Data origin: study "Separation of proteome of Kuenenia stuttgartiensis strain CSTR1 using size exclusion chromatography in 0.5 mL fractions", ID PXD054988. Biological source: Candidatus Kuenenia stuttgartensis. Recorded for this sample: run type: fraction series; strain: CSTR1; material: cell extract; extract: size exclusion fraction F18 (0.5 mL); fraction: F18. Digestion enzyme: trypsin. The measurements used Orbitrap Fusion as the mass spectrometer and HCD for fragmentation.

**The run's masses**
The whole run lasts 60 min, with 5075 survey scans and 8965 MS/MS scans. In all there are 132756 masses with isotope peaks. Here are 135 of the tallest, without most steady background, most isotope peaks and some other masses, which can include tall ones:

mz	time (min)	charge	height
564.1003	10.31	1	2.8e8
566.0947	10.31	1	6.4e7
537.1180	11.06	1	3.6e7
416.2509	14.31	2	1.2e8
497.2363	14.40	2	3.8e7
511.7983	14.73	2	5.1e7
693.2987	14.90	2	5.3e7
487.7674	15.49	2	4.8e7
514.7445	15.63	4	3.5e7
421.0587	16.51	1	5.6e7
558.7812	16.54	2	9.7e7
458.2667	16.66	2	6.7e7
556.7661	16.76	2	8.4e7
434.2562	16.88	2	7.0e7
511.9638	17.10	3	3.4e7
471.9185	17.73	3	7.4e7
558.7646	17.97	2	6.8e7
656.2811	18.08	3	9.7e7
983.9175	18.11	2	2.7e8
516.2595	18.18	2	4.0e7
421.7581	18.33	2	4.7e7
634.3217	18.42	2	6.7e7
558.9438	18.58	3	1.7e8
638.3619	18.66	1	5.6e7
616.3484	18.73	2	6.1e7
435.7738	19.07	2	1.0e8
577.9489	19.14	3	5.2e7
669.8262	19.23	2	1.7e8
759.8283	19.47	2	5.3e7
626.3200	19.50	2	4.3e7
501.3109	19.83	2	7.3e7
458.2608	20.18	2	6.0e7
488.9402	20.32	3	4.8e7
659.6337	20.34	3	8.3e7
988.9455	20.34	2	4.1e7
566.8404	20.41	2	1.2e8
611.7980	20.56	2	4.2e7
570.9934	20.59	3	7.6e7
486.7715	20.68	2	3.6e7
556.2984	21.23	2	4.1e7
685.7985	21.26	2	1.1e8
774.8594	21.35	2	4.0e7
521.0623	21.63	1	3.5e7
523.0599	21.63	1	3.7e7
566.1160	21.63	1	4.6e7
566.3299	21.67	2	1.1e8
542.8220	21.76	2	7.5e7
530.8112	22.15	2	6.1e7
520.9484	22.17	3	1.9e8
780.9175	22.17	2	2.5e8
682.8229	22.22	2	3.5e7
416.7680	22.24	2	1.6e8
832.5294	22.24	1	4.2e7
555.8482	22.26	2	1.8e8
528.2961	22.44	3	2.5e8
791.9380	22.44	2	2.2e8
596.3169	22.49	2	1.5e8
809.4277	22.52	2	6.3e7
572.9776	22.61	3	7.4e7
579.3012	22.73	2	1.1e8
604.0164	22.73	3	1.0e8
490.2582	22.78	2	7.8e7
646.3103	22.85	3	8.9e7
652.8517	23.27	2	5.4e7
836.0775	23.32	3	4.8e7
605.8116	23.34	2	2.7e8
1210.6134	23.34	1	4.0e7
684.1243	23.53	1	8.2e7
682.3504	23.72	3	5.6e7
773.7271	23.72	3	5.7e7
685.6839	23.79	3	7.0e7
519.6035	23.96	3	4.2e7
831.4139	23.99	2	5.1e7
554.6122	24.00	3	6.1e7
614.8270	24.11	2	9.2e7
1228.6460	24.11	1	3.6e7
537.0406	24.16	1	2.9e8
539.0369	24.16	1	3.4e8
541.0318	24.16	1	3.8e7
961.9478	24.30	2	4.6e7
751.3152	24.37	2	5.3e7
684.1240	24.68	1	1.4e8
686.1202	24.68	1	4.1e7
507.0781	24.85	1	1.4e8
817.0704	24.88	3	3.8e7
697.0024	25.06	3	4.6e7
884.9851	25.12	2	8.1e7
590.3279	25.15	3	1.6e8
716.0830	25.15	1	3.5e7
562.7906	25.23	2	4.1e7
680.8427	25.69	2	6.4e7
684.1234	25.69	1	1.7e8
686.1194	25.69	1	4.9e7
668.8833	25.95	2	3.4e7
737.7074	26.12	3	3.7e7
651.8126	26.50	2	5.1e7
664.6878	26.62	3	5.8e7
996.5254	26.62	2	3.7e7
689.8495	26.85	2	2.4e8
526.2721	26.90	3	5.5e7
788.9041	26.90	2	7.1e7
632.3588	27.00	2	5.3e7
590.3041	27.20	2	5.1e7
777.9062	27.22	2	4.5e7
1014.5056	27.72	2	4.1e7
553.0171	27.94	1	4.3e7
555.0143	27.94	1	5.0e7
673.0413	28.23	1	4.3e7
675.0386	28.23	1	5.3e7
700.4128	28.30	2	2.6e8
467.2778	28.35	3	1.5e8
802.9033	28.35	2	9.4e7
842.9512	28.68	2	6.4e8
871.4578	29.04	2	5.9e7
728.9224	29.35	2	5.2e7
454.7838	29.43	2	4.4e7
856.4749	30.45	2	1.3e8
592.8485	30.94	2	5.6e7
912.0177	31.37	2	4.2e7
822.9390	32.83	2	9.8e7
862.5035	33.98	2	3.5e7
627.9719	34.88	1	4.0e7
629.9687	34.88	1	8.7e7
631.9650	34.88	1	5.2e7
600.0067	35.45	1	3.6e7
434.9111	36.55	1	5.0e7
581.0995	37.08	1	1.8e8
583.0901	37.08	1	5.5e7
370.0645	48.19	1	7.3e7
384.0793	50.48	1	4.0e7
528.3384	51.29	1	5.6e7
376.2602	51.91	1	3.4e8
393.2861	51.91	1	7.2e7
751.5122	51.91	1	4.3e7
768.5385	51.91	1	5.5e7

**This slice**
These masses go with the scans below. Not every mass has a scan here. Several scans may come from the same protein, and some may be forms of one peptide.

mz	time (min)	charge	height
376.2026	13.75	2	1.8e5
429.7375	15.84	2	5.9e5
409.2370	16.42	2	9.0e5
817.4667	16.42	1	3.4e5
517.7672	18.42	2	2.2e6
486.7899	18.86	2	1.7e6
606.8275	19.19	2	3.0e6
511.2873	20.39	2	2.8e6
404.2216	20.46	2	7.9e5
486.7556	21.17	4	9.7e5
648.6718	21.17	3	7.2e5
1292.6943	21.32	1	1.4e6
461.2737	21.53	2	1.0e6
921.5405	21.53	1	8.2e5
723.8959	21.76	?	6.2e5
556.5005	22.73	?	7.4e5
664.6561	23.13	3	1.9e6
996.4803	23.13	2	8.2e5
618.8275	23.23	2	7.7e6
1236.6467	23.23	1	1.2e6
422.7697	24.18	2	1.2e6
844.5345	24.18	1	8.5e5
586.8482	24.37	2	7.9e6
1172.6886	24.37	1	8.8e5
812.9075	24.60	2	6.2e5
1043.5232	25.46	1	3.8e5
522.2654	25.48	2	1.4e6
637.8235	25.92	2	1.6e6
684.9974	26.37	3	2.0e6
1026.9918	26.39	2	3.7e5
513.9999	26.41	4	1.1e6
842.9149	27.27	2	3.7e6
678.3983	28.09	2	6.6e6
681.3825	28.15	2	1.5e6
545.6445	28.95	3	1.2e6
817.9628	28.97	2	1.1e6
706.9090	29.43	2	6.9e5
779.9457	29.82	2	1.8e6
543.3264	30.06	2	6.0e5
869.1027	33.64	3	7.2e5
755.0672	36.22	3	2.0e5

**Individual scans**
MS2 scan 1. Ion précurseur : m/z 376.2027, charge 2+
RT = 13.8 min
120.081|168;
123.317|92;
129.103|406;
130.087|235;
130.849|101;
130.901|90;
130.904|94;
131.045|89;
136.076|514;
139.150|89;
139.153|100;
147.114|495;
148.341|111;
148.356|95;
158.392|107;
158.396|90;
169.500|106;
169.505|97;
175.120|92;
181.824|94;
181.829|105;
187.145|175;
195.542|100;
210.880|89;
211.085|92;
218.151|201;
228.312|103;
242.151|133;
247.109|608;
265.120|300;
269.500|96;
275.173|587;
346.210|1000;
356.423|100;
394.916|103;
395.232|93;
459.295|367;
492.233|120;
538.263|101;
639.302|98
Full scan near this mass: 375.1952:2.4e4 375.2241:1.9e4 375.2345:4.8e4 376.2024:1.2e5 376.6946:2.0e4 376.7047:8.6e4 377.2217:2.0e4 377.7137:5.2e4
Top candidate: EYLAGAK
Certainty: high, 90%
Annotation:
120.081|168 "?";
123.317|92 "?";
129.103|406 "y(1)-H2O";
130.087|235 "y(1)-NH3";
130.849|101 "?";
130.901|90 "?";
130.904|94 "?";
131.045|89 "?";
136.076|514 "immonium Y";
139.150|89 "?";
139.153|100 "?";
147.114|495 "y(1)";
148.341|111 "?";
148.356|95 "?";
158.392|107 "?";
158.396|90 "?";
169.500|106 "?";
169.505|97 "?";
175.120|92 "?";
181.824|94 "?";
181.829|105 "?";
187.145|175 "?";
195.542|100 "?";
210.880|89 "?";
211.085|92 "?";
218.151|201 "y(2)";
228.312|103 "?";
242.151|133 "int. LAG";
247.109|608 "?";
265.120|300 "a(2)";
269.500|96 "?";
275.173|587 "y(3)";
346.210|1000 "y(4)";
356.423|100 "?";
394.916|103 "?";
395.232|93 "?";
459.295|367 "y(5)";
492.233|120 "?";
538.263|101 "?";
639.302|98 "?"

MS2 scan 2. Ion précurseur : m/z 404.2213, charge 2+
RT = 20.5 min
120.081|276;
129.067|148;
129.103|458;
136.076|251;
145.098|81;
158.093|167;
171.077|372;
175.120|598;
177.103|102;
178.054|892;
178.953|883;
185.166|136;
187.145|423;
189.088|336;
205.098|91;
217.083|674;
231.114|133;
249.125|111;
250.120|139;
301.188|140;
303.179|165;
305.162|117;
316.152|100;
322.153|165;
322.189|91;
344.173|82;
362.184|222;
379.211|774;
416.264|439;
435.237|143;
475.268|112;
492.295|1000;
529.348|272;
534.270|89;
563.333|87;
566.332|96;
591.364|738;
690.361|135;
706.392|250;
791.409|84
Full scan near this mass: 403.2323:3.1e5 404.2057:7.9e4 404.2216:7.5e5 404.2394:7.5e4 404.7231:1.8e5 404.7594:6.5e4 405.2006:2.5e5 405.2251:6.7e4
Top candidate: TDVIGFR
Certainty: very high, 99%
Annotation:
120.081|276 "immonium F";
129.067|148 "?";
129.103|458 "?";
136.076|251 "?";
145.098|81 "?";
158.093|167 "y(1)-NH3";
171.077|372 "?";
175.120|598 "y(1)";
177.103|102 "int. GF-CO";
178.054|892 "?";
178.953|883 "?";
185.166|136 "?";
187.145|423 "?";
189.088|336 "a(2)";
205.098|91 "int. GF";
217.083|674 "b(2)";
231.114|133 "?";
249.125|111 "?";
250.120|139 "?";
301.188|140 "?";
303.179|165 "?";
305.162|117 "y(2)-NH3";
316.152|100 "b(3)";
322.153|165 "?";
322.189|91 "y(2)";
344.173|82 "?";
362.184|222 "y(3)-NH3";
379.211|774 "y(3)";
416.264|439 "?";
435.237|143 "?";
475.268|112 "y(4)-NH3";
492.295|1000 "y(4)";
529.348|272 "?";
534.270|89 "?";
563.333|87 "?";
566.332|96 "?";
591.364|738 "y(5)";
690.361|135 "?";
706.392|250 "y(6)";
791.409|84 "?"

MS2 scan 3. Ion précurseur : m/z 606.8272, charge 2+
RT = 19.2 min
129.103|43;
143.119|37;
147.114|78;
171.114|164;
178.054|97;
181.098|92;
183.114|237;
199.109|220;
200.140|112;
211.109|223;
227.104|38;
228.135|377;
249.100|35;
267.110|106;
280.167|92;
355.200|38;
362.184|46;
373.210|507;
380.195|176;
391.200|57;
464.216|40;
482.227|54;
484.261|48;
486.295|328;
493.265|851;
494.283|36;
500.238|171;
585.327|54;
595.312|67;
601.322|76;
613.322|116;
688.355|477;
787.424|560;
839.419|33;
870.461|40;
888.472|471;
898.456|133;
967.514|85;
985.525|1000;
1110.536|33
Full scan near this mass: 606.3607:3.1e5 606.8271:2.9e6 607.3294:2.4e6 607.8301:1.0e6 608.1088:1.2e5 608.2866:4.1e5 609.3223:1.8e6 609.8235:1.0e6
Top candidate: LNPTVSDLPEK
Certainty: very high, 99%
Annotation:
129.103|43 "y(1)-H2O";
143.119|37 "?";
147.114|78 "y(1)";
171.114|164 "int. PT-CO";
178.054|97 "?";
181.098|92 "int. PT-H2O";
183.114|237 "?";
199.109|220 "int. PT";
200.140|112 "a(2)";
211.109|223 "b(2)-NH3";
227.104|38 "int. PE";
228.135|377 "b(2)";
249.100|35 "?";
267.110|106 "?";
280.167|92 "?";
355.200|38 "y(3)-H2O";
362.184|46 "?";
373.210|507 "y(3)";
380.195|176 "?";
391.200|57 "?";
464.216|40 "?";
482.227|54 "?";
484.261|48 "y(9)-H2O++";
486.295|328 "y(4)";
493.265|851 "y(9)++";
494.283|36 "?";
500.238|171 "int. PTVSD";
585.327|54 "?";
595.312|67 "b(6)-NH3";
601.322|76 "y(5)";
613.322|116 "int. PTVSDL";
688.355|477 "y(6)";
787.424|560 "y(7)";
839.419|33 "?";
870.461|40 "y(8)-H2O";
888.472|471 "y(8)";
898.456|133 "?";
967.514|85 "y(9)-H2O";
985.525|1000 "y(9)";
1110.536|33 "?"

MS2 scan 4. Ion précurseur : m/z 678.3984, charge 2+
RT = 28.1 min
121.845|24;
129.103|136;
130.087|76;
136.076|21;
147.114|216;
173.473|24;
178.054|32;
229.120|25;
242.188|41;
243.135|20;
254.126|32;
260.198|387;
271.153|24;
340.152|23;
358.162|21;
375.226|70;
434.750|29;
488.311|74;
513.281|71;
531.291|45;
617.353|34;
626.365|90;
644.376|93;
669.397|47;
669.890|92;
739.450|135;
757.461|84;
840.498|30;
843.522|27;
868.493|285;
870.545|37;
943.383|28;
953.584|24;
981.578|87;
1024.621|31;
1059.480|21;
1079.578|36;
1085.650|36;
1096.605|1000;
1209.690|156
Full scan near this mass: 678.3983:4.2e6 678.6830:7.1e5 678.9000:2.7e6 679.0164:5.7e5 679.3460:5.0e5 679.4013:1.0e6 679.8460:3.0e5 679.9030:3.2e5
Top candidate: NRLELLELDLK
Certainty: very high, 99%
Annotation:
121.845|24 "?";
129.103|136 "y(1)-H2O";
130.087|76 "y(1)-NH3";
136.076|21 "?";
147.114|216 "y(1)";
173.473|24 "?";
178.054|32 "?";
229.120|25 "int. LD";
242.188|41 "y(2)-H2O";
243.135|20 "int. LE";
254.126|32 "b(2)-NH3";
260.198|387 "y(2)";
271.153|24 "b(2)";
340.152|23 "int. ELD-H2O";
358.162|21 "int. ELD";
375.226|70 "y(3)";
434.750|29 "b(7)++";
488.311|74 "y(4)";
513.281|71 "b(4)";
531.291|45 "?";
617.353|34 "y(5)";
626.365|90 "b(5)";
644.376|93 "?";
669.397|47 "p-H2O++";
669.890|92 "p-NH3++";
739.450|135 "b(6)";
757.461|84 "?";
840.498|30 "a(7)";
843.522|27 "y(7)";
868.493|285 "b(7)";
870.545|37 "?";
943.383|28 "?";
953.584|24 "a(8)";
981.578|87 "b(8)";
1024.621|31 "?";
1059.480|21 "?";
1079.578|36 "b(9)-NH3";
1085.650|36 "y(9)";
1096.605|1000 "b(9)";
1209.690|156 "b(10)"

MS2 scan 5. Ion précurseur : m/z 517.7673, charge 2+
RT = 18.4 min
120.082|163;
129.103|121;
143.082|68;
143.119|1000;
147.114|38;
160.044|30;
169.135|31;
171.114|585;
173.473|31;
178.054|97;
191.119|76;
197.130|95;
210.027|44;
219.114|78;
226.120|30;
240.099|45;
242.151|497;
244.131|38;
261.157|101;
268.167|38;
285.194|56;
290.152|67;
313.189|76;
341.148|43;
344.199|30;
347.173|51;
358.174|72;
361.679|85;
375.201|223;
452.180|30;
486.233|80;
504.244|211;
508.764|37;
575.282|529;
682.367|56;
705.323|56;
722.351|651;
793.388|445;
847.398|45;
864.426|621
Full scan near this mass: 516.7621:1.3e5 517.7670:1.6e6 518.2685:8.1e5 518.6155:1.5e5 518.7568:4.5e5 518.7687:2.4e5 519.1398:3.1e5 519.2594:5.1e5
Top candidate: GIAAFAENNK
Certainty: very high, 99%
Annotation:
120.082|163 "immonium F";
129.103|121 "y(1)-H2O";
143.082|68 "int. AA";
143.119|1000 "a(2)";
147.114|38 "y(1)";
160.044|30 "?";
169.135|31 "?";
171.114|585 "b(2)";
173.473|31 "?";
178.054|97 "?";
191.119|76 "int. AF-CO";
197.130|95 "?";
210.027|44 "?";
219.114|78 "int. AF";
226.120|30 "?";
240.099|45 "?";
242.151|497 "b(3)";
244.131|38 "y(2)-NH3";
261.157|101 "y(2)";
268.167|38 "?";
285.194|56 "a(4)";
290.152|67 "int. AAF";
313.189|76 "b(4)";
341.148|43 "?";
344.199|30 "?";
347.173|51 "?";
358.174|72 "y(3)-NH3";
361.679|85 "y(6)++";
375.201|223 "y(3)";
452.180|30 "?";
486.233|80 "y(4)-H2O";
504.244|211 "y(4)";
508.764|37 "p-H2O++";
575.282|529 "y(5)";
682.367|56 "?";
705.323|56 "y(6)-NH3";
722.351|651 "y(6)";
793.388|445 "y(7)";
847.398|45 "y(8)-NH3";
864.426|621 "y(8)"

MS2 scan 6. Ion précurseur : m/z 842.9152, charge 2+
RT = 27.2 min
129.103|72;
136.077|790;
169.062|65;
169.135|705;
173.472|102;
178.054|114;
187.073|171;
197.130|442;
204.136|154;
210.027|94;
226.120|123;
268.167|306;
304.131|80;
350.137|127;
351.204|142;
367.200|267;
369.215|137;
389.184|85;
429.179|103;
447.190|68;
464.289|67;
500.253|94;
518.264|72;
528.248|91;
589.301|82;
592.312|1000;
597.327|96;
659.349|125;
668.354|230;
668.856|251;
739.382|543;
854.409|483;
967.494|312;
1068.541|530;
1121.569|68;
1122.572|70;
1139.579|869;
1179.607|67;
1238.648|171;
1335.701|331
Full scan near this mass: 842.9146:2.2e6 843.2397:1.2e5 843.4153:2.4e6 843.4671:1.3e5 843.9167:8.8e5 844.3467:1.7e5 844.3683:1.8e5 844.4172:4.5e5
Top candidate: EGYPVATIDFPQYGK
Certainty: very high, 99%
Annotation:
129.103|72 "y(1)-H2O";
136.077|790 "immonium Y";
169.062|65 "b(2)-H2O";
169.135|705 "int. PV-CO";
173.472|102 "?";
178.054|114 "?";
187.073|171 "b(2)";
197.130|442 "int. PV";
204.136|154 "y(2)";
210.027|94 "?";
226.120|123 "int. PQ";
268.167|306 "int. PVA";
304.131|80 "?";
350.137|127 "b(3)";
351.204|142 "?";
367.200|267 "y(3)";
369.215|137 "int. PVAT";
389.184|85 "int. PQY";
429.179|103 "b(4)-H2O";
447.190|68 "b(4)";
464.289|67 "?";
500.253|94 "?";
518.264|72 "?";
528.248|91 "b(5)-H2O";
589.301|82 "?";
592.312|1000 "y(5)";
597.327|96 "int. PVATID";
659.349|125 "y(12)-H2O++";
668.354|230 "y(12)++";
668.856|251 "y(12)++ M+1";
739.382|543 "y(6)";
854.409|483 "y(7)";
967.494|312 "y(8)";
1068.541|530 "y(9)";
1121.569|68 "y(10)-H2O";
1122.572|70 "y(10)-H2O M+1";
1139.579|869 "y(10)";
1179.607|67 "?";
1238.648|171 "y(11)";
1335.701|331 "y(12)"

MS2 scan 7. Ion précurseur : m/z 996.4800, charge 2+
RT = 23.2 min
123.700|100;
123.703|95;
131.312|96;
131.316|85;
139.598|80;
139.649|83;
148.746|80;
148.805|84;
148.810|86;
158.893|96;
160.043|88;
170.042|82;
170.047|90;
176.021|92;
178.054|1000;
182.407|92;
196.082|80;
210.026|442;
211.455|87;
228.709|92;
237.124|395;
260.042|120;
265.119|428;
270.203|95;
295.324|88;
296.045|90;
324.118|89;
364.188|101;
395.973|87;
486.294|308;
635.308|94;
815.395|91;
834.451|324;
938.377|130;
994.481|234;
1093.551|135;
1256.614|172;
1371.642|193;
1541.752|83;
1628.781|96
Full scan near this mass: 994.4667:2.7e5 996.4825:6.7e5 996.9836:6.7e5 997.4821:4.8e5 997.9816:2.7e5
Top candidate: TYVSGLDYVC[Carbamidomethyl]PNHPEIK
Certainty: very high, 99%
Annotation:
123.700|100 "?";
123.703|95 "?";
131.312|96 "?";
131.316|85 "?";
139.598|80 "?";
139.649|83 "?";
148.746|80 "?";
148.805|84 "?";
148.810|86 "?";
158.893|96 "?";
160.043|88 "?";
170.042|82 "?";
170.047|90 "?";
176.021|92 "?";
178.054|1000 "?";
182.407|92 "?";
196.082|80 "?";
210.026|442 "?";
211.455|87 "?";
228.709|92 "?";
237.124|395 "a(2)";
260.042|120 "?";
265.119|428 "b(2)";
270.203|95 "?";
295.324|88 "?";
296.045|90 "?";
324.118|89 "?";
364.188|101 "b(3)";
395.973|87 "?";
486.294|308 "y(4)";
635.308|94 "?";
815.395|91 "?";
834.451|324 "y(7)";
938.377|130 "?";
994.481|234 "y(8)";
1093.551|135 "y(9)";
1256.614|172 "y(10)";
1371.642|193 "y(11)";
1541.752|83 "y(13)";
1628.781|96 "y(14)"

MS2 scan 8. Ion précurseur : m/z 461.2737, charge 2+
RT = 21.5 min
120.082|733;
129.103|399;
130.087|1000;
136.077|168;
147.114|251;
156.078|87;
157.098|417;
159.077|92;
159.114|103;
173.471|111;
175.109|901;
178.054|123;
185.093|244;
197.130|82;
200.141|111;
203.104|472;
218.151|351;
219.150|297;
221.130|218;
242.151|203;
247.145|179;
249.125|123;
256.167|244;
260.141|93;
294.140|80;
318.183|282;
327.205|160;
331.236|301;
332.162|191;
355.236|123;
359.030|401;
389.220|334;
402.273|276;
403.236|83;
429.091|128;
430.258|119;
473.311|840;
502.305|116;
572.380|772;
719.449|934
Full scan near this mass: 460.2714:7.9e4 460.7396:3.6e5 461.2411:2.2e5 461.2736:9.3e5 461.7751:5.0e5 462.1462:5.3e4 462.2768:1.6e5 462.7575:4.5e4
Top candidate: TTFVAALAK
Certainty: very high, 99%
Annotation:
120.082|733 "immonium F";
129.103|399 "y(1)-H2O";
130.087|1000 "y(1)-NH3";
136.077|168 "?";
147.114|251 "y(1)";
156.078|87 "?";
157.098|417 "?";
159.077|92 "?";
159.114|103 "?";
173.471|111 "?";
175.109|901 "a(2)";
178.054|123 "?";
185.093|244 "b(2)-H2O";
197.130|82 "?";
200.141|111 "y(2)-H2O";
203.104|472 "b(2)";
218.151|351 "y(2)";
219.150|297 "int. FV-CO";
221.130|218 "int. TF-CO";
242.151|203 "int. VAA";
247.145|179 "int. FV";
249.125|123 "int. TF";
256.167|244 "int. AAL";
260.141|93 "?";
294.140|80 "?";
318.183|282 "int. FVA";
327.205|160 "int. AALA";
331.236|301 "y(3)";
332.162|191 "b(3)-H2O";
355.236|123 "int. VAAL";
359.030|401 "?";
389.220|334 "int. FVAA";
402.273|276 "y(4)";
403.236|83 "?";
429.091|128 "?";
430.258|119 "?";
473.311|840 "y(5)";
502.305|116 "?";
572.380|772 "y(6)";
719.449|934 "y(7)"

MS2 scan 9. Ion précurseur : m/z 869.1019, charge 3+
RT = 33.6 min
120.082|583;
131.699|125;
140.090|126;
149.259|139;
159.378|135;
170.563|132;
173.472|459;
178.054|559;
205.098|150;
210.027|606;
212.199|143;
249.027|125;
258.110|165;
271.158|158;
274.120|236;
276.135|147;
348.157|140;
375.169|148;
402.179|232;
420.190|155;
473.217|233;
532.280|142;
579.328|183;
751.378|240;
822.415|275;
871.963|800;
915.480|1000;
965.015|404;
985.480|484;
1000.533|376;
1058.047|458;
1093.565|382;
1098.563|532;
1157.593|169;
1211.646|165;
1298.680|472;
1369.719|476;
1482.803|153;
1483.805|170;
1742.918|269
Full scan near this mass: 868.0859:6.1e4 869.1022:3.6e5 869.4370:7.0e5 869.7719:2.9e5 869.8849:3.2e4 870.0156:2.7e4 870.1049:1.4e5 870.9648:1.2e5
Top candidate: GSFGAADAVSPYLASILYAGDRFEK
Certainty: very high, 99%
Annotation:
120.082|583 "immonium F";
131.699|125 "?";
140.090|126 "?";
149.259|139 "?";
159.378|135 "?";
170.563|132 "?";
173.472|459 "?";
178.054|559 "?";
205.098|150 "int. FG";
210.027|606 "?";
212.199|143 "?";
249.027|125 "?";
258.110|165 "int. AAD";
271.158|158 "?";
274.120|236 "b(3)-H2O";
276.135|147 "int. FGA";
348.157|140 "int. SPY";
375.169|148 "?";
402.179|232 "b(5)-H2O";
420.190|155 "b(5)";
473.217|233 "b(6)-H2O";
532.280|142 "int. PYLAS";
579.328|183 "y(4)";
751.378|240 "y(6)";
822.415|275 "y(7)";
871.963|800 "y(15)++";
915.480|1000 "y(16)++";
965.015|404 "y(17)++";
985.480|484 "y(8)";
1000.533|376 "y(18)++";
1058.047|458 "y(19)++";
1093.565|382 "y(20)++";
1098.563|532 "y(9)";
1157.593|169 "y(22)++";
1211.646|165 "y(10)";
1298.680|472 "y(11)";
1369.719|476 "y(12)";
1482.803|153 "y(13)";
1483.805|170 "y(13) M+1";
1742.918|269 "y(15)"

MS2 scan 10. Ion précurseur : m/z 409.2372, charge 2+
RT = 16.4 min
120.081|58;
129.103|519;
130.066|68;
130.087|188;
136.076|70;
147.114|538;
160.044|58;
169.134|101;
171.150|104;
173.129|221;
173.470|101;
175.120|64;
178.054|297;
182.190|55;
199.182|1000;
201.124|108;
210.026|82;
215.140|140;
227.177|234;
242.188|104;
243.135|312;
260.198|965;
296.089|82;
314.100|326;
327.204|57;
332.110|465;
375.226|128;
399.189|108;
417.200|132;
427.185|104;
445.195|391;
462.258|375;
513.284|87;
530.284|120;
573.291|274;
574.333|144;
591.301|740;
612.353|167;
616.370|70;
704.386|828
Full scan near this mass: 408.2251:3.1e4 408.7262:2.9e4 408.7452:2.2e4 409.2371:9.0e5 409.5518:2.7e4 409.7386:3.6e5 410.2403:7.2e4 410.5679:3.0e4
Top candidate: ILESDIK
Certainty: very high, 99%
Annotation:
120.081|58 "?";
129.103|519 "y(1)-H2O";
130.066|68 "?";
130.087|188 "y(1)-NH3";
136.076|70 "?";
147.114|538 "y(1)";
160.044|58 "?";
169.134|101 "?";
171.150|104 "?";
173.129|221 "?";
173.470|101 "?";
175.120|64 "?";
178.054|297 "?";
182.190|55 "?";
199.182|1000 "a(2)";
201.124|108 "?";
210.026|82 "?";
215.140|140 "int. LE-CO";
227.177|234 "b(2)";
242.188|104 "y(2)-H2O";
243.135|312 "int. LE";
260.198|965 "y(2)";
296.089|82 "?";
314.100|326 "int. ESD-H2O";
327.204|57 "?";
332.110|465 "int. ESD";
375.226|128 "y(3)";
399.189|108 "?";
417.200|132 "?";
427.185|104 "?";
445.195|391 "int. LESD";
462.258|375 "y(4)";
513.284|87 "?";
530.284|120 "?";
573.291|274 "y(5)-H2O";
574.333|144 "?";
591.301|740 "y(5)";
612.353|167 "?";
616.370|70 "?";
704.386|828 "y(6)"

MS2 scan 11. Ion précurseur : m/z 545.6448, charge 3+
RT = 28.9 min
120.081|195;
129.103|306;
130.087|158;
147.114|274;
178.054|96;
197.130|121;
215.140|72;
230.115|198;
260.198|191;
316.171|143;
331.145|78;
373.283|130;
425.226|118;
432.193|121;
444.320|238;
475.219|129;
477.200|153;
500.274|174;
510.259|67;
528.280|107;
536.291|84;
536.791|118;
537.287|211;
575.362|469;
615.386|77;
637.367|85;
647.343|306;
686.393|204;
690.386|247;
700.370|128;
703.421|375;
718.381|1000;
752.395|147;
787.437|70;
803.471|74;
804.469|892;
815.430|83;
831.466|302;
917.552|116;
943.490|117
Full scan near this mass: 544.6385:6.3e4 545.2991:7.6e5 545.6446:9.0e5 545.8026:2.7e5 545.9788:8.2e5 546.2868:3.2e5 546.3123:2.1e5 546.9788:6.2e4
Top candidate: KIEEFAITQMALLK
Certainty: very high, 99%
Annotation:
120.081|195 "immonium F";
129.103|306 "y(1)-H2O";
130.087|158 "y(1)-NH3";
147.114|274 "y(1)";
178.054|96 "?";
197.130|121 "int. IT-H2O";
215.140|72 "int. IT";
230.115|198 "int. TQ";
260.198|191 "y(2)";
316.171|143 "int. MAL";
331.145|78 "int. QMA";
373.283|130 "y(3)";
425.226|118 "?";
432.193|121 "int. TQMA";
444.320|238 "y(4)";
475.219|129 "?";
477.200|153 "int. EEFA";
500.274|174 "b(4)";
510.259|67 "?";
528.280|107 "?";
536.291|84 "?";
536.791|118 "?";
537.287|211 "?";
575.362|469 "y(5)";
615.386|77 "?";
637.367|85 "?";
647.343|306 "b(5)";
686.393|204 "y(6)-NH3";
690.386|247 "a(6)";
700.370|128 "b(6)-H2O";
703.421|375 "y(6)";
718.381|1000 "b(6)";
752.395|147 "?";
787.437|70 "y(7)-NH3";
803.471|74 "a(7)";
804.469|892 "y(7)";
815.430|83 "?";
831.466|302 "b(7)";
917.552|116 "y(8)";
943.490|117 "?"

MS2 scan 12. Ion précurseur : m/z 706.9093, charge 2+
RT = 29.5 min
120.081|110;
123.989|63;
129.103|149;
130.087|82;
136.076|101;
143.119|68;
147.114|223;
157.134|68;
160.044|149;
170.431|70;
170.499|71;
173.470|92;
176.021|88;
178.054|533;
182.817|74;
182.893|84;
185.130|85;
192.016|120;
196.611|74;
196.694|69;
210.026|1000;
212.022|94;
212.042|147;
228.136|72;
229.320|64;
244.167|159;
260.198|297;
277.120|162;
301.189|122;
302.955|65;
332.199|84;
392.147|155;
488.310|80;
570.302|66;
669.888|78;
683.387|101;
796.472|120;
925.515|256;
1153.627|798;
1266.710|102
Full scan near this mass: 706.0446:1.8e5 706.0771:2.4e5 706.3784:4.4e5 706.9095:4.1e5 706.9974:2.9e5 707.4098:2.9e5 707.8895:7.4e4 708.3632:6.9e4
Top candidate: [Carbamidomethyl]-NRLELLELDLK
Certainty: low, 40%
Competing matches: NRLE[Carbamidomethyl]LLELDLK, very low, 5%
Annotation (best match):
120.081|110 "?";
123.989|63 "?";
129.103|149 "y(1)-H2O";
130.087|82 "y(1)-NH3";
136.076|101 "?";
143.119|68 "?";
147.114|223 "y(1)";
157.134|68 "?";
160.044|149 "?";
170.431|70 "?";
170.499|71 "?";
173.470|92 "?";
176.021|88 "?";
178.054|533 "?";
182.817|74 "?";
182.893|84 "?";
185.130|85 "?";
192.016|120 "?";
196.611|74 "?";
196.694|69 "?";
210.026|1000 "?";
212.022|94 "?";
212.042|147 "?";
228.136|72 "?";
229.320|64 "?";
244.167|159 "?";
260.198|297 "y(2)";
277.120|162 "?";
301.189|122 "?";
302.955|65 "?";
332.199|84 "?";
392.147|155 "?";
488.310|80 "y(4)";
570.302|66 "b(4)";
669.888|78 "?";
683.387|101 "b(5)";
796.472|120 "b(6)";
925.515|256 "b(7)";
1153.627|798 "b(9)";
1266.710|102 "b(10)"

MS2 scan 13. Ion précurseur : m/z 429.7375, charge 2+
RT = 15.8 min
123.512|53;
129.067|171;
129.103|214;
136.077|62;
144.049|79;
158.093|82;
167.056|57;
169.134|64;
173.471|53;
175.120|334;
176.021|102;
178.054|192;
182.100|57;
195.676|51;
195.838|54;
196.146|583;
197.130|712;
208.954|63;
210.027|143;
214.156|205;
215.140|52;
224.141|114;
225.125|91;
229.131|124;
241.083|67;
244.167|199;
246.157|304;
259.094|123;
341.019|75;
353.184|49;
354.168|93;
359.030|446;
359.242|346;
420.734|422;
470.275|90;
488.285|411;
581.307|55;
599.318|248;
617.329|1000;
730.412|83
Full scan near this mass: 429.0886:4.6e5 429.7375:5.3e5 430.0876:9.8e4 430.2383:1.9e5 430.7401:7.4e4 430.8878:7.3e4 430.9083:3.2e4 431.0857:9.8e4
Top candidate: QIEELAR
Certainty: very high, 99%
Annotation:
123.512|53 "?";
129.067|171 "?";
129.103|214 "?";
136.077|62 "?";
144.049|79 "?";
158.093|82 "y(1)-NH3";
167.056|57 "?";
169.134|64 "?";
173.471|53 "?";
175.120|334 "y(1)";
176.021|102 "?";
178.054|192 "?";
182.100|57 "?";
195.676|51 "?";
195.838|54 "?";
196.146|583 "?";
197.130|712 "?";
208.954|63 "?";
210.027|143 "?";
214.156|205 "a(2)";
215.140|52 "?";
224.141|114 "b(2)-H2O";
225.125|91 "b(2)-NH3";
229.131|124 "y(2)-NH3";
241.083|67 "int. EE-H2O";
244.167|199 "?";
246.157|304 "y(2)";
259.094|123 "int. EE";
341.019|75 "?";
353.184|49 "b(3)-H2O";
354.168|93 "b(3)-NH3";
359.030|446 "?";
359.242|346 "y(3)";
420.734|422 "p-H2O++";
470.275|90 "y(4)-H2O";
488.285|411 "y(4)";
581.307|55 "?";
599.318|248 "y(5)-H2O";
617.329|1000 "y(5)";
730.412|83 "y(6)"

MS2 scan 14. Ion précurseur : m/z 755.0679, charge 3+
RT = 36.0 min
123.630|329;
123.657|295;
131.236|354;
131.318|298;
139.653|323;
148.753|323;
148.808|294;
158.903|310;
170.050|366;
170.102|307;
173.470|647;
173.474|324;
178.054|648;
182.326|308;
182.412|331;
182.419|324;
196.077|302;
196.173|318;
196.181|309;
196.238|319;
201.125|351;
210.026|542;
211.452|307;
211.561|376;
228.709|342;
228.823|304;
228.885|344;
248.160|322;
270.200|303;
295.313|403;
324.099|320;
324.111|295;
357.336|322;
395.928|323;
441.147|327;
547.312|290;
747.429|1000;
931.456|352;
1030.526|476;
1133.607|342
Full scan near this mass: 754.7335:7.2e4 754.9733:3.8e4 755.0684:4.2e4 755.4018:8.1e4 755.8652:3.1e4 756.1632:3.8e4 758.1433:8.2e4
Top candidate: VENSPFKEVVDGTISLIDATK at M+1
Certainty: high, 90%
Annotation:
123.630|329 "?";
123.657|295 "?";
131.236|354 "?";
131.318|298 "?";
139.653|323 "?";
148.753|323 "?";
148.808|294 "?";
158.903|310 "?";
170.050|366 "?";
170.102|307 "?";
173.470|647 "?";
173.474|324 "?";
178.054|648 "?";
182.326|308 "?";
182.412|331 "?";
182.419|324 "?";
196.077|302 "?";
196.173|318 "?";
196.181|309 "?";
196.238|319 "?";
201.125|351 "a(2)";
210.026|542 "?";
211.452|307 "?";
211.561|376 "?";
228.709|342 "?";
228.823|304 "?";
228.885|344 "?";
248.160|322 "y(2)";
270.200|303 "?";
295.313|403 "?";
324.099|320 "?";
324.111|295 "?";
357.336|322 "?";
395.928|323 "?";
441.147|327 "?";
547.312|290 "y(5)";
747.429|1000 "y(7)";
931.456|352 "b(8)";
1030.526|476 "b(9)";
1133.607|342 "y(11)"

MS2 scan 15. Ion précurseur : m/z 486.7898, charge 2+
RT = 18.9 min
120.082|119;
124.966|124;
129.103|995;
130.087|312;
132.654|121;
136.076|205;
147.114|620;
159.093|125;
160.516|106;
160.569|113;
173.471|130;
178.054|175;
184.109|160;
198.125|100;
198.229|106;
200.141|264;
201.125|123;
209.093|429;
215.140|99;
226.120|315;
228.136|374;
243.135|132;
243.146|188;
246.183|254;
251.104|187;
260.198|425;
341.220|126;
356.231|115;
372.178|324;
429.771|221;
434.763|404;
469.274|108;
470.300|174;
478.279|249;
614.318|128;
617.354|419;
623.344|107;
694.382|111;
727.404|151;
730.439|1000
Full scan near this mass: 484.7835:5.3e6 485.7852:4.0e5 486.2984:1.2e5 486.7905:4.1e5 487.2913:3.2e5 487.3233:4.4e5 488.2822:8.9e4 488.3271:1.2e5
Top candidate: NKLEEIVK
Certainty: very high, 99%
Annotation:
120.082|119 "?";
124.966|124 "?";
129.103|995 "y(1)-H2O";
130.087|312 "y(1)-NH3";
132.654|121 "?";
136.076|205 "?";
147.114|620 "y(1)";
159.093|125 "?";
160.516|106 "?";
160.569|113 "?";
173.471|130 "?";
178.054|175 "?";
184.109|160 "?";
198.125|100 "?";
198.229|106 "?";
200.141|264 "?";
201.125|123 "?";
209.093|429 "?";
215.140|99 "int. LE-CO";
226.120|315 "b(2)-NH3";
228.136|374 "?";
243.135|132 "int. LE";
243.146|188 "b(2)";
246.183|254 "y(2)";
251.104|187 "?";
260.198|425 "?";
341.220|126 "?";
356.231|115 "b(3)";
372.178|324 "int. LEE";
429.771|221 "y(7)++";
434.763|404 "?";
469.274|108 "?";
470.300|174 "y(4)-H2O";
478.279|249 "p-NH3++";
614.318|128 "b(5)";
617.354|419 "y(5)";
623.344|107 "?";
694.382|111 "?";
727.404|151 "b(6)";
730.439|1000 "y(6)"

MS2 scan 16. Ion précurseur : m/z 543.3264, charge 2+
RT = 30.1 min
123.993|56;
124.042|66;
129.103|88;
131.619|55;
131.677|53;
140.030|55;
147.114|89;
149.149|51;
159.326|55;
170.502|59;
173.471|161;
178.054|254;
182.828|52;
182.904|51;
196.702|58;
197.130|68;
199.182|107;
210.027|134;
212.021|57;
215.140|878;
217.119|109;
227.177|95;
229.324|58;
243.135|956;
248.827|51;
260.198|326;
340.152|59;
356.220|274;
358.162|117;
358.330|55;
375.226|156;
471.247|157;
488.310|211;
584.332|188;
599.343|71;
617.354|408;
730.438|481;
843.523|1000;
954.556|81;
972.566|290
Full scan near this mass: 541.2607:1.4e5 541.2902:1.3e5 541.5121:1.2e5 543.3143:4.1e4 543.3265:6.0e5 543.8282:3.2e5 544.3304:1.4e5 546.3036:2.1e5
Compared with scan 4, this peptide measures about 270.14 Da lighter. Recurring here: scan 4's y(1), y(2), y(3), y(4), y(5) and y(7). Moved by the same mass: scan 4's b(4) to 243.135 (b(2) here), b(5) to 356.220 (b(3) here).
Top candidate: LELLELDLK
Certainty: very high, 99%
Annotation:
123.993|56 "?";
124.042|66 "?";
129.103|88 "y(1)-H2O";
131.619|55 "?";
131.677|53 "?";
140.030|55 "?";
147.114|89 "y(1)";
149.149|51 "?";
159.326|55 "?";
170.502|59 "?";
173.471|161 "?";
178.054|254 "?";
182.828|52 "?";
182.904|51 "?";
196.702|58 "?";
197.130|68 "?";
199.182|107 "int. LL-CO";
210.027|134 "?";
212.021|57 "?";
215.140|878 "a(2)";
217.119|109 "?";
227.177|95 "int. LL";
229.324|58 "?";
243.135|956 "b(2)";
248.827|51 "?";
260.198|326 "y(2)";
340.152|59 "int. ELD-H2O";
356.220|274 "b(3)";
358.162|117 "int. ELD";
358.330|55 "?";
375.226|156 "y(3)";
471.247|157 "int. LELD";
488.310|211 "y(4)";
584.332|188 "?";
599.343|71 "y(5)-H2O";
617.354|408 "y(5)";
730.438|481 "y(6)";
843.523|1000 "y(7)";
954.556|81 "y(8)-H2O";
972.566|290 "y(8)"

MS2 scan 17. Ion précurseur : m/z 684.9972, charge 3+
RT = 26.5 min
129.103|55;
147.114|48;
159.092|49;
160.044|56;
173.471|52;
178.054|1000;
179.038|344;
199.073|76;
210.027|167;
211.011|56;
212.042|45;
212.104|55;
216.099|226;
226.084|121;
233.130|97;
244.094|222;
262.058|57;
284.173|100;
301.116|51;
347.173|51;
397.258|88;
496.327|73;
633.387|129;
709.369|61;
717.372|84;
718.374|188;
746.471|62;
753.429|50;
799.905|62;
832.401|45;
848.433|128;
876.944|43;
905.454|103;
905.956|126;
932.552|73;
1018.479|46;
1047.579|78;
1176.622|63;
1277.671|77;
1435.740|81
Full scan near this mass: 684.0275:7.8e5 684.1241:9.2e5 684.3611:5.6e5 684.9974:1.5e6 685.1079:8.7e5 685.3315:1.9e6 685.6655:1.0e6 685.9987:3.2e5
Top candidate: NEGGPYGTTEDWLHVLHK
Certainty: very high, 99%
Annotation:
129.103|55 "y(1)-H2O";
147.114|48 "y(1)";
159.092|49 "immonium W";
160.044|56 "?";
173.471|52 "?";
178.054|1000 "?";
179.038|344 "?";
199.073|76 "?";
210.027|167 "?";
211.011|56 "?";
212.042|45 "?";
212.104|55 "int. GGP";
216.099|226 "a(2)";
226.084|121 "b(2)-H2O";
233.130|97 "?";
244.094|222 "b(2)";
262.058|57 "?";
284.173|100 "y(2)";
301.116|51 "b(3)";
347.173|51 "?";
397.258|88 "y(3)";
496.327|73 "y(4)";
633.387|129 "y(5)";
709.369|61 "y(12)-H2O++";
717.372|84 "?";
718.374|188 "y(12)++";
746.471|62 "y(6)";
753.429|50 "?";
799.905|62 "y(13)++";
832.401|45 "?";
848.433|128 "y(14)++";
876.944|43 "y(15)++";
905.454|103 "y(16)++";
905.956|126 "y(16)++ M+1";
932.552|73 "y(7)";
1018.479|46 "?";
1047.579|78 "y(8)";
1176.622|63 "y(9)";
1277.671|77 "y(10)";
1435.740|81 "y(12)"

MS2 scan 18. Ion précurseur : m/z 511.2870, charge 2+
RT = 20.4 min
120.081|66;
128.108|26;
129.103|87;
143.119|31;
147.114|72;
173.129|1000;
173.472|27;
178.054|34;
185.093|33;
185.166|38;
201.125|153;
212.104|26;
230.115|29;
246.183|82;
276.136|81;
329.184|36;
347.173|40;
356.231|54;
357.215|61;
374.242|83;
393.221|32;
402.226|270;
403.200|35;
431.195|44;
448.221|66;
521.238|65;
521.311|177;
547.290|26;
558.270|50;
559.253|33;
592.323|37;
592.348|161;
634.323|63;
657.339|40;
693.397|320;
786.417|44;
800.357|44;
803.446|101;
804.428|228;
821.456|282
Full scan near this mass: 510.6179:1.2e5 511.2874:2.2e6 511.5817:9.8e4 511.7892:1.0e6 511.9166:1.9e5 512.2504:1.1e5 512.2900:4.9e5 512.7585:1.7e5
Top candidate: SIQTAFQVK
Certainty: very high, 99%
Annotation:
120.081|66 "immonium F";
128.108|26 "?";
129.103|87 "y(1)-H2O";
143.119|31 "?";
147.114|72 "y(1)";
173.129|1000 "a(2)";
173.472|27 "?";
178.054|34 "?";
185.093|33 "?";
185.166|38 "?";
201.125|153 "b(2)";
212.104|26 "int. QT-H2O";
230.115|29 "int. QT";
246.183|82 "y(2)";
276.136|81 "int. FQ";
329.184|36 "b(3)";
347.173|40 "int. AFQ";
356.231|54 "y(3)-H2O";
357.215|61 "y(3)-NH3";
374.242|83 "y(3)";
393.221|32 "?";
402.226|270 "y(7)-H2O++";
403.200|35 "?";
431.195|44 "?";
448.221|66 "int. QTAF";
521.238|65 "?";
521.311|177 "y(4)";
547.290|26 "?";
558.270|50 "?";
559.253|33 "?";
592.323|37 "?";
592.348|161 "y(5)";
634.323|63 "?";
657.339|40 "?";
693.397|320 "y(6)";
786.417|44 "?";
800.357|44 "?";
803.446|101 "y(7)-H2O";
804.428|228 "y(7)-NH3";
821.456|282 "y(7)"

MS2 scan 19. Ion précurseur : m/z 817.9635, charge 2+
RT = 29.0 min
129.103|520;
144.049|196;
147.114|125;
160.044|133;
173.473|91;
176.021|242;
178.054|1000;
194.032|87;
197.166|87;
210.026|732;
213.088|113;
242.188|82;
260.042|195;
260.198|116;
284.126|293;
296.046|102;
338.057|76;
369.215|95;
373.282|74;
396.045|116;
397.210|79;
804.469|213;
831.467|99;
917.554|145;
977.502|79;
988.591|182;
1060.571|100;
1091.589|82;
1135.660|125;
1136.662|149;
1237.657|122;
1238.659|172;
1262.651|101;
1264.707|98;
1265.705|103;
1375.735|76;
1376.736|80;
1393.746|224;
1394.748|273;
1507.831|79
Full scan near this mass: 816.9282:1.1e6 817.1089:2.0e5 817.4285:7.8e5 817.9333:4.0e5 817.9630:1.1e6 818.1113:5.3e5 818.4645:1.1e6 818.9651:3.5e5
The same neutral mass as scan 11, at another charge and at about the same time. Recurring here: scan 11's b(7), y(1), y(2), y(3), y(7) and y(8).
Top candidate: KIEEFAITQMALLK
Certainty: very high, 99%
Annotation:
129.103|520 "y(1)-H2O";
144.049|196 "?";
147.114|125 "y(1)";
160.044|133 "?";
173.473|91 "?";
176.021|242 "?";
178.054|1000 "?";
194.032|87 "?";
197.166|87 "?";
210.026|732 "?";
213.088|113 "?";
242.188|82 "b(2)";
260.042|195 "?";
260.198|116 "y(2)";
284.126|293 "?";
296.046|102 "?";
338.057|76 "?";
369.215|95 "?";
373.282|74 "y(3)";
396.045|116 "?";
397.210|79 "?";
804.469|213 "y(7)";
831.467|99 "b(7)";
917.554|145 "y(8)";
977.502|79 "?";
988.591|182 "y(9)";
1060.571|100 "b(9)";
1091.589|82 "?";
1135.660|125 "y(10)";
1136.662|149 "y(10) M+1";
1237.657|122 "?";
1238.659|172 "?";
1262.651|101 "b(11)";
1264.707|98 "y(11)";
1265.705|103 "y(11) M+1";
1375.735|76 "b(12)";
1376.736|80 "b(12) M+1";
1393.746|224 "y(12)";
1394.748|273 "y(12) M+1";
1507.831|79 "?"

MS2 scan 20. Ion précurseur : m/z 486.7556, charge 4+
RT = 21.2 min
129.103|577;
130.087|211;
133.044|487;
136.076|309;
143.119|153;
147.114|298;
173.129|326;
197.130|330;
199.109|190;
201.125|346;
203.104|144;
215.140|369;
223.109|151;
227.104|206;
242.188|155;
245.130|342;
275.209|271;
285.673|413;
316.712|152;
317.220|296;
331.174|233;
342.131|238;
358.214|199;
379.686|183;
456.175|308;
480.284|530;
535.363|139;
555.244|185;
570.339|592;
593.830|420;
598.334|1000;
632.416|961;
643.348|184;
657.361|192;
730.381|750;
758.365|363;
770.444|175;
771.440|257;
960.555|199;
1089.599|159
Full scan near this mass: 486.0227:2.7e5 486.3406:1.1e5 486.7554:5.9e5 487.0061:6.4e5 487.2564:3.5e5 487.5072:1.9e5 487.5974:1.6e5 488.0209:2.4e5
Top candidate: SSRPGIC[Carbamidomethyl]PEDNVPFIKK
Certainty: very high, 99%
Annotation:
129.103|577 "y(1)-H2O";
130.087|211 "y(1)-NH3";
133.044|487 "immonium C(cam)";
136.076|309 "?";
143.119|153 "?";
147.114|298 "y(1)";
173.129|326 "?";
197.130|330 "int. VP";
199.109|190 "int. PE-CO";
201.125|346 "?";
203.104|144 "?";
215.140|369 "?";
223.109|151 "?";
227.104|206 "int. PE";
242.188|155 "int. IK";
245.130|342 "int. PF";
275.209|271 "y(2)";
285.673|413 "?";
316.712|152 "y(5)++";
317.220|296 "?";
331.174|233 "b(3)";
342.131|238 "int. PED";
358.214|199 "int. PFI";
379.686|183 "b(7)++";
456.175|308 "int. PEDN";
480.284|530 "?";
535.363|139 "y(4)";
555.244|185 "int. PEDNV";
570.339|592 "a(6)";
593.830|420 "y(10)++";
598.334|1000 "b(6)";
632.416|961 "y(5)";
643.348|184 "?";
657.361|192 "?";
730.381|750 "?";
758.365|363 "b(7)";
770.444|175 "?";
771.440|257 "?";
960.555|199 "y(8)";
1089.599|159 "y(9)"

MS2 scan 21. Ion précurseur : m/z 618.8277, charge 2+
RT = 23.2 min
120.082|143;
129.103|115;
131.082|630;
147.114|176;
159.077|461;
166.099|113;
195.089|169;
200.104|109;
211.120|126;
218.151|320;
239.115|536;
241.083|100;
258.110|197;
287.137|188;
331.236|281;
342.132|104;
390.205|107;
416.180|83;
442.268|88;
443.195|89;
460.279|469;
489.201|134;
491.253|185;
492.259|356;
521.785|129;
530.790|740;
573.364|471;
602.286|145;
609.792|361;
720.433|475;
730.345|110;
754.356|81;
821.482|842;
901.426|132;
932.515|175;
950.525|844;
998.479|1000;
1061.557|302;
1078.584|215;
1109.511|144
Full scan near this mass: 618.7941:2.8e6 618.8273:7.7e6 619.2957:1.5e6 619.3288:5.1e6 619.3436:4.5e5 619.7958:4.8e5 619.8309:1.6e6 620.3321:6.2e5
Top candidate: SAQETFIEIAK
Certainty: very high, 99%
Annotation:
120.082|143 "immonium F";
129.103|115 "y(1)-H2O";
131.082|630 "a(2)";
147.114|176 "y(1)";
159.077|461 "b(2)";
166.099|113 "?";
195.089|169 "?";
200.104|109 "int. AQ";
211.120|126 "?";
218.151|320 "y(2)";
239.115|536 "?";
241.083|100 "?";
258.110|197 "int. QE";
287.137|188 "b(3)";
331.236|281 "y(3)";
342.132|104 "?";
390.205|107 "int. FIE";
416.180|83 "b(4)";
442.268|88 "y(4)-H2O";
443.195|89 "?";
460.279|469 "y(4)";
489.201|134 "?";
491.253|185 "int. ETFI";
492.259|356 "?";
521.785|129 "?";
530.790|740 "y(9)-H2O++";
573.364|471 "y(5)";
602.286|145 "?";
609.792|361 "?";
720.433|475 "y(6)";
730.345|110 "?";
754.356|81 "?";
821.482|842 "y(7)";
901.426|132 "?";
932.515|175 "y(8)-H2O";
950.525|844 "y(8)";
998.479|1000 "?";
1061.557|302 "y(9)-NH3";
1078.584|215 "y(9)";
1109.511|144 "?"

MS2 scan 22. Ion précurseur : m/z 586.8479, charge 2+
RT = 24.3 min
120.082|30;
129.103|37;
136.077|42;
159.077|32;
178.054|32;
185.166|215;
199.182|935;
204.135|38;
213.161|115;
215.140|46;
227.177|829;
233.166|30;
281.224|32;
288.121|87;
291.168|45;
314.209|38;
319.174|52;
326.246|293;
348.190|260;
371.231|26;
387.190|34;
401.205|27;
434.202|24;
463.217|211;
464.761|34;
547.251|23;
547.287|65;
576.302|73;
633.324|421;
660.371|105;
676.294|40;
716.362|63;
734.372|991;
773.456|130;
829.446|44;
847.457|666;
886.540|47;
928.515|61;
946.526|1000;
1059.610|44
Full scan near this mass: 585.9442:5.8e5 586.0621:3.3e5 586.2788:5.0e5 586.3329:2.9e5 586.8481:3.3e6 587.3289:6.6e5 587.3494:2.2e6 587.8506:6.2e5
Top candidate: LIVITGIDGSGK
Certainty: very high, 99%
Annotation:
120.082|30 "?";
129.103|37 "y(1)-H2O";
136.077|42 "?";
159.077|32 "int. TG";
178.054|32 "?";
185.166|215 "int. IV-CO";
199.182|935 "a(2)";
204.135|38 "y(2)";
213.161|115 "int. IV";
215.140|46 "int. IT";
227.177|829 "b(2)";
233.166|30 "?";
281.224|32 "?";
288.121|87 "?";
291.168|45 "y(3)";
314.209|38 "int. VIT";
319.174|52 "?";
326.246|293 "b(3)";
348.190|260 "y(4)";
371.231|26 "int. VITG";
387.190|34 "int. TGID";
401.205|27 "?";
434.202|24 "?";
463.217|211 "y(5)";
464.761|34 "y(10)-H2O++";
547.251|23 "?";
547.287|65 "?";
576.302|73 "y(6)";
633.324|421 "y(7)";
660.371|105 "?";
676.294|40 "?";
716.362|63 "y(8)-H2O";
734.372|991 "y(8)";
773.456|130 "?";
829.446|44 "y(9)-H2O";
847.457|666 "y(9)";
886.540|47 "?";
928.515|61 "y(10)-H2O";
946.526|1000 "y(10)";
1059.610|44 "y(11)"

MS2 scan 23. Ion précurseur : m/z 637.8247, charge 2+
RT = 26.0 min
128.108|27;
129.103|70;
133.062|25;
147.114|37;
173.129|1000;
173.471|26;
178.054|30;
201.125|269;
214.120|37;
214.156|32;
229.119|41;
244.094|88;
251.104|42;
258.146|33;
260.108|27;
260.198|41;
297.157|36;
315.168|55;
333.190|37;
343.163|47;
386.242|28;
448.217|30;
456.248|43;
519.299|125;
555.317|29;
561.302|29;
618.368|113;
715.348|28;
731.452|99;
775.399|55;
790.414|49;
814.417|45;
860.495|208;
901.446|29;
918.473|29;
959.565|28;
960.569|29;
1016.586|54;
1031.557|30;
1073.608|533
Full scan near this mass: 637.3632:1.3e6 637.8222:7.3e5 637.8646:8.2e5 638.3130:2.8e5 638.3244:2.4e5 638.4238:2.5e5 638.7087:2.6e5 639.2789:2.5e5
Top candidate: DQIQTWIDAGK
Certainty: high, 90%
Annotation:
128.108|27 "?";
129.103|70 "y(1)-H2O";
133.062|25 "?";
147.114|37 "y(1)";
173.129|1000 "?";
173.471|26 "?";
178.054|30 "?";
201.125|269 "?";
214.120|37 "?";
214.156|32 "?";
229.119|41 "?";
244.094|88 "b(2)";
251.104|42 "?";
258.146|33 "y(3)-NH3";
260.108|27 "?";
260.198|41 "?";
297.157|36 "?";
315.168|55 "?";
333.190|37 "?";
343.163|47 "?";
386.242|28 "?";
448.217|30 "?";
456.248|43 "?";
519.299|125 "?";
555.317|29 "?";
561.302|29 "?";
618.368|113 "?";
715.348|28 "?";
731.452|99 "?";
775.399|55 "?";
790.414|49 "y(7)";
814.417|45 "?";
860.495|208 "?";
901.446|29 "y(8)-NH3";
918.473|29 "y(8)";
959.565|28 "?";
960.569|29 "?";
1016.586|54 "?";
1031.557|30 "y(9)";
1073.608|533 "?"
Likely also present: TVGGVEIVC[Carbamidomethyl]VLK, 2+, precursor 637.36. Ions: b(2) 201.125, y(2) 260.198, b(4) 315.168, y(4) 519.299, y(5) 618.368, y(6) 731.452, y(7) 860.495, y(8) 959.565, y(9) 1016.586, y(10) 1073.608

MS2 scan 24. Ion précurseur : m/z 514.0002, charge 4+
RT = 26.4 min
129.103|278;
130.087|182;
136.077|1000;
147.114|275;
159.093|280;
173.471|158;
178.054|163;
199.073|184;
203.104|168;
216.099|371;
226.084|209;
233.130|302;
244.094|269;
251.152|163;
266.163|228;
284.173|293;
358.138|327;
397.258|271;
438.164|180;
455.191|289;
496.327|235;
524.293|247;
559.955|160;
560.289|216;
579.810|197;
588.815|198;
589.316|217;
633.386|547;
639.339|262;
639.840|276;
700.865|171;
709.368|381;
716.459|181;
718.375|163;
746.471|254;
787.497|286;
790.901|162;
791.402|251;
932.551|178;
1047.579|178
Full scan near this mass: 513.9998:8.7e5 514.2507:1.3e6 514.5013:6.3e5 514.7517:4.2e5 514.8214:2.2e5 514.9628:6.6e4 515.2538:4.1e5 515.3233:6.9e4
The same neutral mass as scan 17, in a different charge state and at about the same time. Recurring here: scan 17's y(2), y(3), y(4), y(5), y(6), y(7), y(8) and y(12)++.
Top candidate: NEGGPYGTTEDWLHVLHK
Certainty: very high, 99%
Annotation:
129.103|278 "y(1)-H2O";
130.087|182 "y(1)-NH3";
136.077|1000 "immonium Y";
147.114|275 "y(1)";
159.093|280 "immonium W";
173.471|158 "?";
178.054|163 "?";
199.073|184 "?";
203.104|168 "int. TT";
216.099|371 "a(2)";
226.084|209 "b(2)-H2O";
233.130|302 "?";
244.094|269 "b(2)";
251.152|163 "int. LH";
266.163|228 "y(2)-H2O";
284.173|293 "y(2)";
358.138|327 "b(4)";
397.258|271 "y(3)";
438.164|180 "b(5)-NH3";
455.191|289 "b(5)";
496.327|235 "y(4)";
524.293|247 "y(8)++";
559.955|160 "?";
560.289|216 "?";
579.810|197 "y(9)-H2O++";
588.815|198 "y(9)++";
589.316|217 "y(9)++ M+1";
633.386|547 "y(5)";
639.339|262 "y(10)++";
639.840|276 "y(10)++ M+1";
700.865|171 "?";
709.368|381 "y(12)-H2O++";
716.459|181 "?";
718.375|163 "y(12)++";
746.471|254 "y(6)";
787.497|286 "?";
790.901|162 "y(13)-H2O++";
791.402|251 "y(13)-H2O++ M+1";
932.551|178 "y(7)";
1047.579|178 "y(8)"

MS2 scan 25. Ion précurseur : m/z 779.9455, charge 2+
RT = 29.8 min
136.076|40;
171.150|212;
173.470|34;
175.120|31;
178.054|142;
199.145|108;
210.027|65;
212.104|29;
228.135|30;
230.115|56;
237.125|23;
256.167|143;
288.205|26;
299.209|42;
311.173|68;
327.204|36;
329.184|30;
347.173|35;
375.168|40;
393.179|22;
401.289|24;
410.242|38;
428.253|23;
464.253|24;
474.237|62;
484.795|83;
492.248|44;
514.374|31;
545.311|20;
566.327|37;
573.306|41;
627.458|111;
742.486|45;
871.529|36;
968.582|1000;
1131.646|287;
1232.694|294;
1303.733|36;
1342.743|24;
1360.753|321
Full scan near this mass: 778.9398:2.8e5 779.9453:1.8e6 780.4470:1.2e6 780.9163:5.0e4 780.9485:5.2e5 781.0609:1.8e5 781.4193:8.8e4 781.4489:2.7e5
Top candidate: no reliable match

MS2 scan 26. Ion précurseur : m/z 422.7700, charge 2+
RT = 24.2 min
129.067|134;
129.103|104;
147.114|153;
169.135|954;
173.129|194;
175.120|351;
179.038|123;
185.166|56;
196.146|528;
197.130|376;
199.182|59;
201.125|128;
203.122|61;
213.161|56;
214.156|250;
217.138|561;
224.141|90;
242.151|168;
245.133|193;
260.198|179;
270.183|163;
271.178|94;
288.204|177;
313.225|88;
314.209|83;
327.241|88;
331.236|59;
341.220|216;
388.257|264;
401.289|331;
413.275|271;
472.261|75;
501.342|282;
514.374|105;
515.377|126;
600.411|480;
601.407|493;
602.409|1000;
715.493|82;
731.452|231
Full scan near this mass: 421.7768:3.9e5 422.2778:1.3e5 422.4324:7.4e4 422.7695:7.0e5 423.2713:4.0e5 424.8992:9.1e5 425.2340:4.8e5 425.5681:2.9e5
Top candidate: LMVLGAIK
Certainty: very high, 99%
Annotation:
129.067|134 "?";
129.103|104 "y(1)-H2O";
147.114|153 "y(1)";
169.135|954 "?";
173.129|194 "?";
175.120|351 "?";
179.038|123 "?";
185.166|56 "?";
196.146|528 "?";
197.130|376 "?";
199.182|59 "?";
201.125|128 "?";
203.122|61 "?";
213.161|56 "?";
214.156|250 "?";
217.138|561 "a(2)";
224.141|90 "?";
242.151|168 "int. LGA";
245.133|193 "b(2)";
260.198|179 "y(2)";
270.183|163 "int. VLG";
271.178|94 "?";
288.204|177 "?";
313.225|88 "y(3)-H2O";
314.209|83 "y(3)-NH3";
327.241|88 "?";
331.236|59 "y(3)";
341.220|216 "int. VLGA";
388.257|264 "y(4)";
401.289|331 "?";
413.275|271 "?";
472.261|75 "?";
501.342|282 "y(5)";
514.374|105 "?";
515.377|126 "?";
600.411|480 "y(6)";
601.407|493 "?";
602.409|1000 "?";
715.493|82 "?";
731.452|231 "y(7)"

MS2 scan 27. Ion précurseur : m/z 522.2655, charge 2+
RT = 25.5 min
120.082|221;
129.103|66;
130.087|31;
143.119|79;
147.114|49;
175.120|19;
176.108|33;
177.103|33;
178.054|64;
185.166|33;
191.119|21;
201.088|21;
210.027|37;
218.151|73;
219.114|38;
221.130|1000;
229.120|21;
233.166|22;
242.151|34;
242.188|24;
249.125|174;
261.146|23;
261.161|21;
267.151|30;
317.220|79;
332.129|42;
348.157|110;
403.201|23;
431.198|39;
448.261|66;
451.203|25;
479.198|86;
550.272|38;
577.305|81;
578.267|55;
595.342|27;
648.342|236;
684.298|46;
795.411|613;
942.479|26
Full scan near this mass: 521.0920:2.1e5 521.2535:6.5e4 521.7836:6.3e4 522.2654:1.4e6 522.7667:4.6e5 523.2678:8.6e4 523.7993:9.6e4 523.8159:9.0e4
Top candidate: TFFAEMVAK
Certainty: very high, 99%
Annotation:
120.082|221 "immonium F";
129.103|66 "y(1)-H2O";
130.087|31 "y(1)-NH3";
143.119|79 "?";
147.114|49 "y(1)";
175.120|19 "?";
176.108|33 "?";
177.103|33 "?";
178.054|64 "?";
185.166|33 "?";
191.119|21 "int. FA-CO";
201.088|21 "int. AE";
210.027|37 "?";
218.151|73 "y(2)";
219.114|38 "int. FA";
221.130|1000 "a(2)";
229.120|21 "?";
233.166|22 "?";
242.151|34 "?";
242.188|24 "?";
249.125|174 "b(2)";
261.146|23 "?";
261.161|21 "?";
267.151|30 "?";
317.220|79 "y(3)";
332.129|42 "int. AEM";
348.157|110 "int. FAE";
403.201|23 "?";
431.198|39 "int. AEMV";
448.261|66 "y(4)";
451.203|25 "?";
479.198|86 "int. FAEM";
550.272|38 "?";
577.305|81 "y(5)";
578.267|55 "b(5)-H2O";
595.342|27 "?";
648.342|236 "y(6)";
684.298|46 "?";
795.411|613 "y(7)";
942.479|26 "y(8)"

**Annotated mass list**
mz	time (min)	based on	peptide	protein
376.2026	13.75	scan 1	EYLAGAK	tmk
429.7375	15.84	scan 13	QIEELAR	Uncharacterized protein (Q1Q4X4)
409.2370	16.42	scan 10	ILESDIK	cooC
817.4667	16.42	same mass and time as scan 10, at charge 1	ILESDIK	cooC
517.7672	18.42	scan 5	GIAAFAENNK	cooC
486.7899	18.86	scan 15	NKLEEIVK	cooC
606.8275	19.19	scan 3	LNPTVSDLPEK	cooC
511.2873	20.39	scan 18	SIQTAFQVK	cooC
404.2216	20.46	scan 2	TDVIGFR	Uncharacterized protein (Q1Q4X4)
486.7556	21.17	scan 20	SSRPGIC[Carbamidomethyl]PEDNVPFIKK	Uncharacterized protein (Q1Q4X4)
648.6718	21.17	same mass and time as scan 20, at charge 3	SSRPGIC[Carbamidomethyl]PEDNVPFIKK	Uncharacterized protein (Q1Q4X4)
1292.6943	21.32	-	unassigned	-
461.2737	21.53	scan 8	TTFVAALAK	cooC
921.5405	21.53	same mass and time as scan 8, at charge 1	TTFVAALAK	cooC
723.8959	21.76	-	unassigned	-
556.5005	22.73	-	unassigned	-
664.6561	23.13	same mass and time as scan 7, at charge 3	TYVSGLDYVC[Carbamidomethyl]PNHPEIK	Uncharacterized protein (Q1Q4X4)
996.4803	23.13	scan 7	TYVSGLDYVC[Carbamidomethyl]PNHPEIK	Uncharacterized protein (Q1Q4X4)
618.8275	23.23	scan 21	SAQETFIEIAK	tmk
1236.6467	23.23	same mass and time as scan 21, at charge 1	SAQETFIEIAK	tmk
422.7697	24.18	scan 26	LMVLGAIK	cooC
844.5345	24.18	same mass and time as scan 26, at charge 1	LMVLGAIK	cooC
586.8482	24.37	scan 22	LIVITGIDGSGK	tmk
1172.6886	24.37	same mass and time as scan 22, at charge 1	LIVITGIDGSGK	tmk
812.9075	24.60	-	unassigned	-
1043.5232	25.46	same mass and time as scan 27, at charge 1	TFFAEMVAK	tmk
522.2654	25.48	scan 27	TFFAEMVAK	tmk
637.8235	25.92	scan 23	DQIQTWIDAGK	tmk
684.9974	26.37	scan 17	NEGGPYGTTEDWLHVLHK	Uncharacterized protein (Q1PY32)
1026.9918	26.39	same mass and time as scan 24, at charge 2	NEGGPYGTTEDWLHVLHK	Uncharacterized protein (Q1PY32)
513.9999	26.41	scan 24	NEGGPYGTTEDWLHVLHK	Uncharacterized protein (Q1PY32)
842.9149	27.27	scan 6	EGYPVATIDFPQYGK	tmk
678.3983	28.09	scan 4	NRLELLELDLK	Uncharacterized protein (Q1PY32)
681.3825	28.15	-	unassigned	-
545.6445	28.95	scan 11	KIEEFAITQMALLK	Uncharacterized protein (Q1PY32)
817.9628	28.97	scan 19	KIEEFAITQMALLK	Uncharacterized protein (Q1PY32)
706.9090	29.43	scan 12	[Carbamidomethyl]-NRLELLELDLK (only a guess)	Uncharacterized protein (Q1PY32), if the peptide is right
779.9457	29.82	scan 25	unassigned	-
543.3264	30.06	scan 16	LELLELDLK	Uncharacterized protein (Q1PY32)
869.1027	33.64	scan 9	GSFGAADAVSPYLASILYAGDRFEK	tmk
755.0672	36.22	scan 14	VENSPFKEVVDGTISLIDATK at M+1	Uncharacterized protein (Q1Q4X4)

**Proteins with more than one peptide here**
- Scans 1, 6, 9, 21, 22, 23 and 27: 7 peptides of Thymidylate kinase (tmk, Q1PY20, Kuenenia stuttgartiensis). These scans cover residues 13-24, 38-61, 65-89, 91-101, 170-176 and 189-199 of its 234 residues.
- Scans 2, 7, 13, 14 and 20: 5 peptides of Uncharacterized protein (KsCSTR_31700, Q1Q4X4, Kuenenia stuttgartiensis). These scans cover residues 120-126, 199-219, 231-237 and 367-400 of its 659 residues.
- Scans 3, 5, 8, 10, 15, 18 and 26: 7 peptides of Carbon monoxide dehydrogenase accessory protein CooC (cooC, A0A2C9CE12, Kuenenia stuttgartiensis). These scans cover residues 14-22, 80-90, 100-107, 168-176, 222-238 and 248-255 of its 257 residues.
- Scans 4, 11, 16, 17, 19 and 24: 4 peptides of Uncharacterized protein (KsCSTR_02790, Q1PY32, Kuenenia stuttgartiensis). These scans cover residues 7-17, 25-42 and 45-58 of its 67 residues. Scan 12 may belong here too.